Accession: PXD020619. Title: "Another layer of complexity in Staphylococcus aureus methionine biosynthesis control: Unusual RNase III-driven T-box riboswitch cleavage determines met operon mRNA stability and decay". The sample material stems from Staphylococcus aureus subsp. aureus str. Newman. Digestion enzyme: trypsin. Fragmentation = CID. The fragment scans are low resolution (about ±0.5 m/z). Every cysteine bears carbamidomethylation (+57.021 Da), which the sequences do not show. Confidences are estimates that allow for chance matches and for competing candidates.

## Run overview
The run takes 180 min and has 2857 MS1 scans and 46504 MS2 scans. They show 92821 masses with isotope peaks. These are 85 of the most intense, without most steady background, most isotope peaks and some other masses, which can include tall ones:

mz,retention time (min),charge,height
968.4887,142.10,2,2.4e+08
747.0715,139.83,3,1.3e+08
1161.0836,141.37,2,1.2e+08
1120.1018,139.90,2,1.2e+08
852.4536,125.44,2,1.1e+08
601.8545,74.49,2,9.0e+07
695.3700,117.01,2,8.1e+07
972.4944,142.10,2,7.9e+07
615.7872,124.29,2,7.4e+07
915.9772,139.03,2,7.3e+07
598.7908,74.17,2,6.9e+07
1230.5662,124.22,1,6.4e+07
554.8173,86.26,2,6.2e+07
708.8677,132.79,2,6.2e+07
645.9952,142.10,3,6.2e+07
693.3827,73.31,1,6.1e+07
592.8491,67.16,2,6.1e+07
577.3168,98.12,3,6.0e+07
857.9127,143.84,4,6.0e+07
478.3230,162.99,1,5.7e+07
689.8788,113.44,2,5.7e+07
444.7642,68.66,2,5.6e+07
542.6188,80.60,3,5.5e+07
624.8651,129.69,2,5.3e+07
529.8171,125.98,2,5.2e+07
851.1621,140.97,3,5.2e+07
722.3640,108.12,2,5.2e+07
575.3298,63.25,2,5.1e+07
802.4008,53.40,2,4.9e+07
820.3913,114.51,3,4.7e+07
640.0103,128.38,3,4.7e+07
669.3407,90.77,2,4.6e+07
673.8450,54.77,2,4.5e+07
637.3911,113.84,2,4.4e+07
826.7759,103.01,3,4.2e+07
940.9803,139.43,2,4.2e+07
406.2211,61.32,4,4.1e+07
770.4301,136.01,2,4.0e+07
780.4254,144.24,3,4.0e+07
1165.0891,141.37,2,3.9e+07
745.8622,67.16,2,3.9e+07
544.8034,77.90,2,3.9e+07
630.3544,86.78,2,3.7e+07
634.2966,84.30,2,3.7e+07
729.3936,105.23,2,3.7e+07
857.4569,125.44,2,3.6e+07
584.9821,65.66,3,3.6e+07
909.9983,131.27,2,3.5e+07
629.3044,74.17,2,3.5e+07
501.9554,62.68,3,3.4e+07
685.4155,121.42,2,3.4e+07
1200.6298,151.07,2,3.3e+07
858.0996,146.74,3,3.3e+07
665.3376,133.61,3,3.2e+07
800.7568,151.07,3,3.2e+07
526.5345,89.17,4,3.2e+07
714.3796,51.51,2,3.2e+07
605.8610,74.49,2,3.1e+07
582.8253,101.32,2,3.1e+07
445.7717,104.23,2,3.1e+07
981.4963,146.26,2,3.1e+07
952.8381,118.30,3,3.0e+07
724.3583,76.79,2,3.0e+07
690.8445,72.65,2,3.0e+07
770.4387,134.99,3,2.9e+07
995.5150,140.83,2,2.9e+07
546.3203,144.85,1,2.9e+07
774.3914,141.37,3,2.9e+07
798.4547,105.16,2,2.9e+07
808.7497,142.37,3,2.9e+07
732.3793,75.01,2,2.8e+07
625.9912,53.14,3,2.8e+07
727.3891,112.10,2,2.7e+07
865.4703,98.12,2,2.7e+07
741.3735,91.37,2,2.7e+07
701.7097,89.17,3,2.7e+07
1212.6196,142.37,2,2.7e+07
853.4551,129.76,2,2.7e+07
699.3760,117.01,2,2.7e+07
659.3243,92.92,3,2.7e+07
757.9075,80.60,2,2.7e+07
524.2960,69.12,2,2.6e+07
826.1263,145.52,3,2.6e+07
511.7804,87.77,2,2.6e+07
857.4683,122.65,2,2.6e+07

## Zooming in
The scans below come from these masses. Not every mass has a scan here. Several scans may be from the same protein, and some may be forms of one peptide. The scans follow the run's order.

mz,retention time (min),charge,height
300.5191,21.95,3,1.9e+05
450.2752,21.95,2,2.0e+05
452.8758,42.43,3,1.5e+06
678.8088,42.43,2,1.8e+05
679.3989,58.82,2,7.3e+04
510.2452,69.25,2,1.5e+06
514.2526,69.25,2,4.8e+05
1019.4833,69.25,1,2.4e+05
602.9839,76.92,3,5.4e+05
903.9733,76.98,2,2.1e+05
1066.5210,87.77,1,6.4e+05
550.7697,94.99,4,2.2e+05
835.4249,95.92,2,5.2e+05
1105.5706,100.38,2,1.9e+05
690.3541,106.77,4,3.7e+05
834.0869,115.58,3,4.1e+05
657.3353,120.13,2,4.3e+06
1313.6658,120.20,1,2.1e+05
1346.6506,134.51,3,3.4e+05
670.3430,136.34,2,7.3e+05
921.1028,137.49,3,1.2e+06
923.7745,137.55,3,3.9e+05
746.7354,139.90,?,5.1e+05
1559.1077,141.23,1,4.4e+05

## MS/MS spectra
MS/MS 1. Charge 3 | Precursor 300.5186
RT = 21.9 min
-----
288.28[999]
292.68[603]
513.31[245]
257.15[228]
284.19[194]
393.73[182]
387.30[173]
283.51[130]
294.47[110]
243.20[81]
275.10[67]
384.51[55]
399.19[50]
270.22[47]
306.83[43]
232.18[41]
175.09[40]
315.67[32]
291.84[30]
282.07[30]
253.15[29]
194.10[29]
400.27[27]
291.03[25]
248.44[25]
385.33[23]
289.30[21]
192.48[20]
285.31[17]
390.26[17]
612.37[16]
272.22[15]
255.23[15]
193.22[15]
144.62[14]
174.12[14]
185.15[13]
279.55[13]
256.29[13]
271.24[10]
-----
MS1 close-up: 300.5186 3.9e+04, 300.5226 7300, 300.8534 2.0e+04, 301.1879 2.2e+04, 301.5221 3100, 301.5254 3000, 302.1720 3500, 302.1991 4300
Assignment: IRNEVIR (0.99)
Source protein: Asparagine--tRNA ligase (asnS, A6QH05)
Fragment matches: 175.09 y1, 288.28 y2, 387.30 y3, 315.67 y5^2, 393.73 y6^2, 513.31 b4, 257.15 b4^2, 253.15 b2-17, 294.47 parent-18^3

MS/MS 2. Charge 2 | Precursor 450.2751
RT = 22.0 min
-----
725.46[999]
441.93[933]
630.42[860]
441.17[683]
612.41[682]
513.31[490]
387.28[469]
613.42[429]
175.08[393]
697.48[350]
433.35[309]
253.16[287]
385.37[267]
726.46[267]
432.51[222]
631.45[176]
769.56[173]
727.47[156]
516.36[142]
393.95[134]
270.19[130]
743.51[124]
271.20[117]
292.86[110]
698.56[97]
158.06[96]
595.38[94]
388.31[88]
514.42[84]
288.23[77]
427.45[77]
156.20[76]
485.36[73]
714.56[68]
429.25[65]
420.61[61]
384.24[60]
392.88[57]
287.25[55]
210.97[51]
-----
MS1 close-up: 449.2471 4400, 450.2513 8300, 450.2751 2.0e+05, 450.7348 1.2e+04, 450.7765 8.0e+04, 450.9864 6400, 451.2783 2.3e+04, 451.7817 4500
Same neutral mass as scan 1, at another charge and at about the same time. The peaks in common include that scan's b4, y1, y2, y3 and y6^2.
Assignment: IRNEVIR (0.99)
Source protein: Asparagine--tRNA ligase (asnS, A6QH05)
Fragment matches: 175.08 y1, 288.23 y2, 387.28 y3, 516.36 y4, 630.42 y5, 393.95 y6^2, 270.19 b2, 384.24 b3, 513.31 b4, 612.41 b5, 725.46 b6, 158.06 y1-17, 769.56 y6-17, 253.16 b2-17, 595.38 b5-17, 485.36 a4, 441.17 parent-18^2, 388.31 y3 13C, 514.42 b4 13C, 631.45 y5 13C, 726.46 b6 13C

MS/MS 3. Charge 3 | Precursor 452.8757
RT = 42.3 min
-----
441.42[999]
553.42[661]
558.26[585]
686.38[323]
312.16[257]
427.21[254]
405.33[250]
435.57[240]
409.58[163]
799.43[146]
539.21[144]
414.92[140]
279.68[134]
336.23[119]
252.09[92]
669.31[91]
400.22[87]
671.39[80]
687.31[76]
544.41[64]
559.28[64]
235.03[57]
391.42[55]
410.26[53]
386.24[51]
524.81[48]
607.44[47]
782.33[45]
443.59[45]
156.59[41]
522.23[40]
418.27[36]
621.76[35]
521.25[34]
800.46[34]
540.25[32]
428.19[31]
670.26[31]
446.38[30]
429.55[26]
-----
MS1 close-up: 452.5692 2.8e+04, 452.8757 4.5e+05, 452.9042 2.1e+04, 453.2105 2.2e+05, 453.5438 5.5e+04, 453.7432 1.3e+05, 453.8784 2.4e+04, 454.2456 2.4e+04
Assignment: NHGTEFLMDHR (0.99)
Source protein: Asparagine--tRNA ligase (asnS, A6QH05)
Fragment matches: 312.16 y2, 156.59 y2^2, 427.21 y3, 558.26 y4, 279.68 y4^2, 671.39 y5, 336.23 y5^2, 524.81 y8^2, 553.42 y9^2, 621.76 y10^2, 414.92 y10^3, 252.09 b2, 539.21 b5, 686.38 b6, 799.43 b7, 400.22 b7^2, 544.41 y9-18^2, 235.03 b2-17, 521.25 b5-18, 522.23 b5-17, 669.31 b6-17, 782.33 b7-17, 428.19 y3 13C, 559.28 y4 13C, 670.26 b6-17 13C, 687.31 b6 13C, 800.46 b7 13C

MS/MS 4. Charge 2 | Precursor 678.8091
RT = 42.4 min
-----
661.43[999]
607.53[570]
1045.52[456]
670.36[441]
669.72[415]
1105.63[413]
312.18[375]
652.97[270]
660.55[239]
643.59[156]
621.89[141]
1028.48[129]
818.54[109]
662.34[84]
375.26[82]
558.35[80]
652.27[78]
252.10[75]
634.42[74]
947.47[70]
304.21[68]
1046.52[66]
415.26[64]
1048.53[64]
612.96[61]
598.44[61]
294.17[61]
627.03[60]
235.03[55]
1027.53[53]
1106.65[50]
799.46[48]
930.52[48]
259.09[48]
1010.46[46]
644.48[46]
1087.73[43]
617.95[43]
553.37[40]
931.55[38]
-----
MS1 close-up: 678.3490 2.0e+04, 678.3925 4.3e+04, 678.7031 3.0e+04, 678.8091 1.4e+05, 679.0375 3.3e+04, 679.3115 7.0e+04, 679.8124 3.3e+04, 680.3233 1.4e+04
The same neutral mass as scan 3, in a different charge state and at about the same time. The peaks in common include scan 3's b2, b7, y2, y4, y9^2 and y10^2.
Assignment: NHGTEFLMDHR (0.99)
Source protein: Asparagine--tRNA ligase (asnS, A6QH05)
Fragment matches: 312.18 y2, 558.35 y4, 818.54 y6, 947.47 y7, 1048.53 y8, 1105.63 y9, 553.37 y9^2, 621.89 y10^2, 252.10 b2, 799.46 b7, 1045.52 b9, 294.17 y2-18, 1087.73 y9-18, 235.03 b2-17, 1027.53 b9-18, 1028.48 b9-17, 669.72 parent-18^2, 1046.52 b9 13C, 1106.65 y9 13C

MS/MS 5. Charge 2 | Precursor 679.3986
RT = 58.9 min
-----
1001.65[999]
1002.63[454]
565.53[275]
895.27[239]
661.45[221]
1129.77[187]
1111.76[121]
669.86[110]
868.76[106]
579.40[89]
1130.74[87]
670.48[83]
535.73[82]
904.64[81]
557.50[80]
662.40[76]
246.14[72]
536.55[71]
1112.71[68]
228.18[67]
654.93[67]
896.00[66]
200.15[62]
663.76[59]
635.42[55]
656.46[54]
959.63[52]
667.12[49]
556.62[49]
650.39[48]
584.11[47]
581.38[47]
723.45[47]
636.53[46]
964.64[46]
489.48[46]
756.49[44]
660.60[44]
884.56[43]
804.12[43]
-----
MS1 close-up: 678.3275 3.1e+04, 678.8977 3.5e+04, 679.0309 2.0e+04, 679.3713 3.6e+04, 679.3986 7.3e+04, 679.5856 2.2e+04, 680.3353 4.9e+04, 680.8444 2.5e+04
Assignment: unassigned

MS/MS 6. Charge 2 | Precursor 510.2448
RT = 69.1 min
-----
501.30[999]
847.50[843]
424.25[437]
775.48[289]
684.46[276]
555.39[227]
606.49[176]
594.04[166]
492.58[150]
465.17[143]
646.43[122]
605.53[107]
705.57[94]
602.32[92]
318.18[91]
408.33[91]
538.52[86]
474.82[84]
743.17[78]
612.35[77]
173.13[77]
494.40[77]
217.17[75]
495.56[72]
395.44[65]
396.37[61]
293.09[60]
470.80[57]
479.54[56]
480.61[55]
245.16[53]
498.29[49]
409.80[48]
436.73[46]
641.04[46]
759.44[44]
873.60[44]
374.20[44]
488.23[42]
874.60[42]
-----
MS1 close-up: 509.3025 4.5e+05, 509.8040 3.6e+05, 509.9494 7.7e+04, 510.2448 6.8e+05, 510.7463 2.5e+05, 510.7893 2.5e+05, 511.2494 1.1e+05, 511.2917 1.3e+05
Assignment: ATYEFFNK (0.99)
Source protein: Asparagine--tRNA ligase (asnS, A6QH05)
Fragment matches: 408.33 y3, 555.39 y4, 684.46 y5, 847.50 y6, 424.25 y6^2, 474.82 y7^2, 173.13 b2, 465.17 b4, 612.35 b5, 759.44 b6, 873.60 b7, 318.18 b3-18, 501.30 parent-18^2

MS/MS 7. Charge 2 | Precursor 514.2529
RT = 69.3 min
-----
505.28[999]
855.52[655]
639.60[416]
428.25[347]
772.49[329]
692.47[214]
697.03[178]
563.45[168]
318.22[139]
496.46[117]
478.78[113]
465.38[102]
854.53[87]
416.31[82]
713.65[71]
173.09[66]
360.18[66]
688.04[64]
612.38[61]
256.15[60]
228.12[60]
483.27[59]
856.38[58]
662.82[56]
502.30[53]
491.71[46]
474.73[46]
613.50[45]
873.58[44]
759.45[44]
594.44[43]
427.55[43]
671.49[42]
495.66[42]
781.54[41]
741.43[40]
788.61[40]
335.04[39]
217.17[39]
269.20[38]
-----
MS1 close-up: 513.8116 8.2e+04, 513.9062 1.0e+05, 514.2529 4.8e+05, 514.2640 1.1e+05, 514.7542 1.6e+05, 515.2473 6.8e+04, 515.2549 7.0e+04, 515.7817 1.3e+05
Compared with scan 6, the neutral mass is about 8.02 Da heavier. Shared peaks include scan 6's b2, b4, b5, b6 and b7. Shifted by that mass, divided by the ion's charge: that scan's y3 to 416.31, y4 to 563.45, y5 to 692.47, y6 to 855.52, y6^2 to 428.25.
Assignment: ATYEFFNK[Label:13C(6)15N(2)] (0.99)
Source protein: Asparagine--tRNA ligase (asnS, A6QH05)
Fragment matches: 269.20 y2, 416.31 y3, 563.45 y4, 692.47 y5, 855.52 y6, 428.25 y6^2, 478.78 y7^2, 173.09 b2, 465.38 b4, 612.38 b5, 759.45 b6, 873.58 b7, 318.22 b3-18, 594.44 b5-18, 741.43 b6-18, 505.28 parent-18^2

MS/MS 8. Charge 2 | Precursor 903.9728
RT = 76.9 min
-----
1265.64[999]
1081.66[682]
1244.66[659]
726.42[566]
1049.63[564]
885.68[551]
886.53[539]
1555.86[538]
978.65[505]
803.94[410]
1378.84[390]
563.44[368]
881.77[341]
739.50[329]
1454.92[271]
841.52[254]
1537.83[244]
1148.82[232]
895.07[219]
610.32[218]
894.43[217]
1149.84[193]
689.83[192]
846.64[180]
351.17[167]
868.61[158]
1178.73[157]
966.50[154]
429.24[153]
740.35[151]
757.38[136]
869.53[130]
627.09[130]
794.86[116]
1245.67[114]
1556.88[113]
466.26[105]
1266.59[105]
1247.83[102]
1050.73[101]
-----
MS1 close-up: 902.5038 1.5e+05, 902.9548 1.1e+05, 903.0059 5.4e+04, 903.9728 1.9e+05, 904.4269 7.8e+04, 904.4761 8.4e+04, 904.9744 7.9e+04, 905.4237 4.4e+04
Assignment: SIEVISEAHDYPITPK[Label:13C(6)15N(2)] (0.99)
Source protein: Asparagine--tRNA ligase (asnS, A6QH05)
Fragment matches: 466.26 y4, 563.44 y5, 726.42 y6, 841.52 y7, 978.65 y8, 1049.63 y9, 1178.73 y10, 1265.64 y11, 1378.84 y12, 689.83 y12^2, 739.50 y13^2, 803.94 y14^2, 429.24 b4, 966.50 b9, 1081.66 b10, 1244.66 b11, 1454.92 b13, 1555.86 b14, 1247.83 y11-18, 1537.83 b14-18, 895.07 parent-18^2, 1050.73 y9 13C, 1245.67 b11 13C, 1266.59 y11 13C, 1556.88 b14 13C

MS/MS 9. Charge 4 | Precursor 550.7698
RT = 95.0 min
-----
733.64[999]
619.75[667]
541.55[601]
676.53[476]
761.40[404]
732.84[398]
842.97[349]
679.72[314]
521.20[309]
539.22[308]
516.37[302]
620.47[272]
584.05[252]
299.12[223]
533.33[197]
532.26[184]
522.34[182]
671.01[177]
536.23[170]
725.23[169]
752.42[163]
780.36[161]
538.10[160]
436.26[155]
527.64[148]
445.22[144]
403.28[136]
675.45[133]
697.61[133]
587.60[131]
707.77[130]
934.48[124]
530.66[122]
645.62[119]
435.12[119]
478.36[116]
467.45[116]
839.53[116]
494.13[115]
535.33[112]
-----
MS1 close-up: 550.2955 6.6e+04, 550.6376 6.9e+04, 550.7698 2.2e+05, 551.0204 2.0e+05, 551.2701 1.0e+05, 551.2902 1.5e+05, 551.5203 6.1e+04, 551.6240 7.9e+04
Assignment: VKEHGLDEEAYSYYLDLR (0.60)
Source protein: Asparagine--tRNA ligase (asnS, A6QH05), if the peptide is right
Fragment matches: 403.28 y3, 516.37 y4, 494.13 b4, 679.72 b12^2, 761.40 b13^2, 842.97 b14^2, 533.33 b5-18, 671.01 b12-18^2, 752.42 b13-18^2

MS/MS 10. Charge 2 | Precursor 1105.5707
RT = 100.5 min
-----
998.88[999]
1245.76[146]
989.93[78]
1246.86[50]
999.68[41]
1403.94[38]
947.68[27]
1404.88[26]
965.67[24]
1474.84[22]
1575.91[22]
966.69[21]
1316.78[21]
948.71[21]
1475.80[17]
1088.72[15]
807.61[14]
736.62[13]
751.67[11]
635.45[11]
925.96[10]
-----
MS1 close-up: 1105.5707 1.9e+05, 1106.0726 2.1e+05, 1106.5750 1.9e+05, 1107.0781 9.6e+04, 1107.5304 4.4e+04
Assignment: VDPPILTASAPEGTSELFHTK (0.90)
Source protein: Asparagine--tRNA ligase (asnS, A6QH05)
Fragment matches: 1245.76 y11, 1316.78 y12, 1403.94 y13, 1474.84 y14, 1575.91 y15, 998.88 y19^2, 635.45 b6, 736.62 b7, 807.61 b8, 965.67 b10, 947.68 b10-18, 948.71 b10-18 13C, 1246.86 y11 13C, 1404.88 y13 13C, 1475.80 y14 13C

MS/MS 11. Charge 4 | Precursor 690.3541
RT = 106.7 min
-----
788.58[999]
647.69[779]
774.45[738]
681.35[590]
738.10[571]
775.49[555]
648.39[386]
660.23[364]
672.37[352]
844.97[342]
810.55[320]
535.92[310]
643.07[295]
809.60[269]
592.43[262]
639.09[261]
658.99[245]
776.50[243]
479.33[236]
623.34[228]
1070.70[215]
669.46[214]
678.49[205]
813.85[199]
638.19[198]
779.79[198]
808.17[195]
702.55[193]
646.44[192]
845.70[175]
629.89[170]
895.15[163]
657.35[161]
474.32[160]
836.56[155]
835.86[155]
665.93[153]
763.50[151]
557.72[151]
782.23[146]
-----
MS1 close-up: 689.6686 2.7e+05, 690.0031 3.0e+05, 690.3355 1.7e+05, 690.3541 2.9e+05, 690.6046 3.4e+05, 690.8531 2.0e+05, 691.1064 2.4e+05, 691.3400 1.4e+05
Assignment: DGFTKVDPPILTASAPEGTSELFHTK (0.90)
Source protein: Asparagine--tRNA ligase (asnS, A6QH05)
Fragment matches: 774.45 y6, 623.34 y11^2, 658.99 y12^2, 702.55 y13^2, 738.10 y14^2, 788.58 y15^2, 844.97 y16^2, 648.39 b6, 763.50 b7, 479.33 b9^2, 1070.70 b10, 535.92 b10^2, 592.43 b11^2, 643.07 b12^2, 678.49 b13^2, 669.46 b13-18^2

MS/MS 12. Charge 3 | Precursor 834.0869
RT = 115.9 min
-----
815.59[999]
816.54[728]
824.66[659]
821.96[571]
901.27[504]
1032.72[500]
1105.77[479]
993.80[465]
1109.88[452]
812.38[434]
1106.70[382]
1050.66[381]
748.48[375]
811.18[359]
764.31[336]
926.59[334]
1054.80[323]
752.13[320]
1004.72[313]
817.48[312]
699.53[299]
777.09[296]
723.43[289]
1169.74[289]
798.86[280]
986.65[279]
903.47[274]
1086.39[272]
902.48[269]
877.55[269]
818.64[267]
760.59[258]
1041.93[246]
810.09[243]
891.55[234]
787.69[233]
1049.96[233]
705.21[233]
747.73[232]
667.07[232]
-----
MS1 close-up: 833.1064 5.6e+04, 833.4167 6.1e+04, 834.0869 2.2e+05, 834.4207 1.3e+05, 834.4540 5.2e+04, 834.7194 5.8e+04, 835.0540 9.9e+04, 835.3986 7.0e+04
Assignment: no peptide assigned

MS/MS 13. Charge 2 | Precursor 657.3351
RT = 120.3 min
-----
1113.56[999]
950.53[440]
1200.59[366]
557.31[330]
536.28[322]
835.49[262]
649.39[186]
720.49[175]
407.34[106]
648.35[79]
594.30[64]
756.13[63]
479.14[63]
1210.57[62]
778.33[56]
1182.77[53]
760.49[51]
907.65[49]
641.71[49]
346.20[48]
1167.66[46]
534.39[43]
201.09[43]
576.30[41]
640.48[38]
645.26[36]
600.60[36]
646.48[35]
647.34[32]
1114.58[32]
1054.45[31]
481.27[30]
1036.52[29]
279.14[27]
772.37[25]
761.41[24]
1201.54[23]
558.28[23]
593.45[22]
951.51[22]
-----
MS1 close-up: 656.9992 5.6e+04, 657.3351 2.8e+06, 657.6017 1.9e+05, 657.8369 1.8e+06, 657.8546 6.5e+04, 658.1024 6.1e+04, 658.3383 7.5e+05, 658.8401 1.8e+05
Assignment: ISYDDAIEFLK (0.99)
Source protein: Asparagine--tRNA ligase (asnS, A6QH05)
Fragment matches: 407.34 y3, 536.28 y4, 649.39 y5, 720.49 y6, 835.49 y7, 950.53 y8, 1113.56 y9, 557.31 y9^2, 1200.59 y10, 201.09 b2, 479.14 b4, 594.30 b5, 778.33 b7, 1054.45 b9, 1167.66 b10, 346.20 b3-18, 576.30 b5-18, 760.49 b7-18, 1036.52 b9-18, 761.41 b7-18 13C, 951.51 y8 13C, 1114.58 y9 13C, 1201.54 y10 13C

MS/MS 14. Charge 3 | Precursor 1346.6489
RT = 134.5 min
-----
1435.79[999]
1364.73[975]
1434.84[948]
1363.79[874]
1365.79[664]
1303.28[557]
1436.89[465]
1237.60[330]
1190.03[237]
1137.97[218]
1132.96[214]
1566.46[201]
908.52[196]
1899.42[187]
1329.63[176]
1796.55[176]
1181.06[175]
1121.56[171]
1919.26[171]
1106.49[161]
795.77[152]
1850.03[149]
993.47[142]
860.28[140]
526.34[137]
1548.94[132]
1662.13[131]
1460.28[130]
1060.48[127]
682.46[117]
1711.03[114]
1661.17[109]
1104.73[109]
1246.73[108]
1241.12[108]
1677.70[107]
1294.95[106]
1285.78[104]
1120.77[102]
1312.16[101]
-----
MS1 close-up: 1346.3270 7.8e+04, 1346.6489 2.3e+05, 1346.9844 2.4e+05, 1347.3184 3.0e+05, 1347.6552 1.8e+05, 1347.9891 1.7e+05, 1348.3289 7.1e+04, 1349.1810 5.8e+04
Assignment: IKPFYMQPNPENEETVLCADLIAPEGYGEIIGGSER picked at isotope +1 (0.50) or IKPFYMQPN[Deamidated]PENEETVLCADLIAPEGYGEIIGGSER (0.05)
Source protein: Asparagine--tRNA ligase (asnS, A6QH05), if the peptide is right
Fragment matches, assuming the first: 1363.79 y13, 682.46 y13^2, 1434.84 y14, 1661.17 y16, 1060.48 y20^2, 1850.03 y33^2, 908.52 b7, 1120.77 y11-17, 1435.79 y14 13C, 1662.13 y16 13C

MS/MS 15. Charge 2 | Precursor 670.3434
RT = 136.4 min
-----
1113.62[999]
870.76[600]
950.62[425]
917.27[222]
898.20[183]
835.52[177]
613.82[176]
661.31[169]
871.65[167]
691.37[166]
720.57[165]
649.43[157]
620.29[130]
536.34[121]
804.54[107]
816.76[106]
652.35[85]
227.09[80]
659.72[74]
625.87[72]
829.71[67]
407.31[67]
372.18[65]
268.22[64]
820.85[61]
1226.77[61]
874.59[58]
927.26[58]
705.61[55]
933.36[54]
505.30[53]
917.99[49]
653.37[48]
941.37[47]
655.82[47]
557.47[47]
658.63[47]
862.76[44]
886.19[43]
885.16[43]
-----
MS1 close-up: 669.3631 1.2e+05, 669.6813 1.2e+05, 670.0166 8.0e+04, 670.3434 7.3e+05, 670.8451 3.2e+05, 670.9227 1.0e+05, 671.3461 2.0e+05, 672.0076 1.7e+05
Assignment: unidentified

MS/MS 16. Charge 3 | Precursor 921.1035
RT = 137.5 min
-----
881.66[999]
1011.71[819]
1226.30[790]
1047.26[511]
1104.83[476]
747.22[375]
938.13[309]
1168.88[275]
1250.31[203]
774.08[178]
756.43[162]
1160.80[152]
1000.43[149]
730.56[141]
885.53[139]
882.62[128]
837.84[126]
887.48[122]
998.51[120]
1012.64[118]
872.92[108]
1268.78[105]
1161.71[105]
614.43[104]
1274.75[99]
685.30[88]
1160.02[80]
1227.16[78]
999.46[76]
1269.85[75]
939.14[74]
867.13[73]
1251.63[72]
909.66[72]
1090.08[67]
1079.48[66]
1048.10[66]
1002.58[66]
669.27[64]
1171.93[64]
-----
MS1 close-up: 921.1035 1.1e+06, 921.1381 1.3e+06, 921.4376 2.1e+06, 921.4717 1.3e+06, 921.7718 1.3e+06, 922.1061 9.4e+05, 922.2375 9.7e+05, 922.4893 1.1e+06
Assignment: YFDQDAFLSQSGQLYLEAAAMAHGK (0.99)
Source protein: Asparagine--tRNA ligase (asnS, A6QH05)
Fragment matches: 614.43 y6, 685.30 y7, 756.43 y8, 885.53 y9, 998.51 y10, 1274.75 y12, 730.56 y14^2, 774.08 y15^2, 837.84 y16^2, 881.66 y17^2, 938.13 y18^2, 1011.71 y19^2, 1047.26 y20^2, 1104.83 y21^2, 1168.88 y22^2, 1226.30 y23^2, 669.27 b5, 887.48 b7, 1000.43 b8, 1002.58 y19-18^2, 999.46 y10 13C

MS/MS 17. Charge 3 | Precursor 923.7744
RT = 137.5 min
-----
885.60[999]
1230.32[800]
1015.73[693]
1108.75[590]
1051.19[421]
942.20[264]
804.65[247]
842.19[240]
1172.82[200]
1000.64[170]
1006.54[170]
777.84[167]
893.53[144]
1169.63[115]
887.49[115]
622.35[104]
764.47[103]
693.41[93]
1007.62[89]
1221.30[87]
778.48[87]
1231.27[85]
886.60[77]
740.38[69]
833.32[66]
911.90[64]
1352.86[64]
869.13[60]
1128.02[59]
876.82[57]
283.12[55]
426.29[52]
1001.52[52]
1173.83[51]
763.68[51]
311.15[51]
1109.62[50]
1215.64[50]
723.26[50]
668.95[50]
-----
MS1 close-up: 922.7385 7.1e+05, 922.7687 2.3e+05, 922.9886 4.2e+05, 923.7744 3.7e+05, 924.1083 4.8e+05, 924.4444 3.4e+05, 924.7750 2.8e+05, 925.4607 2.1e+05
Against scan 16, this peptide measures about 8.01 Da heavier. Shared peaks include that scan's b7 and b8. Shifted by that mass: that scan's y6 to 622.35, y7 to 693.41, y8 to 764.47, y9 to 893.53, y10 to 1006.54.
Assignment: YFDQDAFLSQSGQLYLEAAAMAHGK[Label:13C(6)15N(2)] (0.99)
Source protein: Asparagine--tRNA ligase (asnS, A6QH05)
Fragment matches: 622.35 y6, 693.41 y7, 764.47 y8, 893.53 y9, 1006.54 y10, 1169.63 y11, 777.84 y15^2, 842.19 y16^2, 885.60 y17^2, 942.20 y18^2, 1015.73 y19^2, 1051.19 y20^2, 1108.75 y21^2, 1172.82 y22^2, 1230.32 y23^2, 311.15 b2, 426.29 b3, 740.38 b6, 887.49 b7, 1000.64 b8, 1215.64 b10, 1221.30 y23-18^2, 723.26 b6-17, 283.12 a2, 1001.52 b8 13C, 1007.62 y10 13C

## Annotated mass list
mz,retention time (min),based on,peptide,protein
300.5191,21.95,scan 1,IRNEVIR,asnS
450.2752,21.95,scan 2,IRNEVIR,asnS
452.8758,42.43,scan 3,NHGTEFLMDHR,asnS
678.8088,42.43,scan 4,NHGTEFLMDHR,asnS
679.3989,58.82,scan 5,unlabelled,-
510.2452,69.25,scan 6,ATYEFFNK,asnS
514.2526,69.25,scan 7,ATYEFFNK[Label:13C(6)15N(2)],asnS
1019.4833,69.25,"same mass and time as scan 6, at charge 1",ATYEFFNK,asnS
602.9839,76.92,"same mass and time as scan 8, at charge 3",SIEVISEAHDYPITPK[Label:13C(6)15N(2)],asnS
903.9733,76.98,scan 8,SIEVISEAHDYPITPK[Label:13C(6)15N(2)],asnS
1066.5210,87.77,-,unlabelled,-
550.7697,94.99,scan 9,VKEHGLDEEAYSYYLDLR (uncertain),"asnS, if the peptide is right"
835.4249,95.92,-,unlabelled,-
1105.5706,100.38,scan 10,VDPPILTASAPEGTSELFHTK,asnS
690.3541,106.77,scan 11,DGFTKVDPPILTASAPEGTSELFHTK,asnS
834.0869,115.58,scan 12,unlabelled,-
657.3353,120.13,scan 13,ISYDDAIEFLK,asnS
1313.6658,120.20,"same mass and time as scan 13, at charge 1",ISYDDAIEFLK,asnS
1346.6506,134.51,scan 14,IKPFYMQPNPENEETVLCADLIAPEGYGEIIGGSER picked at isotope +1 (uncertain),"asnS, if the peptide is right"
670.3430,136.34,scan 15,unlabelled,-
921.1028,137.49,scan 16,YFDQDAFLSQSGQLYLEAAAMAHGK,asnS
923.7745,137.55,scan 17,YFDQDAFLSQSGQLYLEAAAMAHGK[Label:13C(6)15N(2)],asnS
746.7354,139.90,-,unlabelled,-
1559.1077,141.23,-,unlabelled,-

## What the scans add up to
- Scans 1, 2, 3, 4, 6, 7, 8, 10, 11, 13, 16 and 17: 8 peptides of Asparagine--tRNA ligase (asnS, A6QH05). These scans cover residues 91-117, 132-197 and 277-287 of its 430 residues. Scans 9 and 14 may belong here too.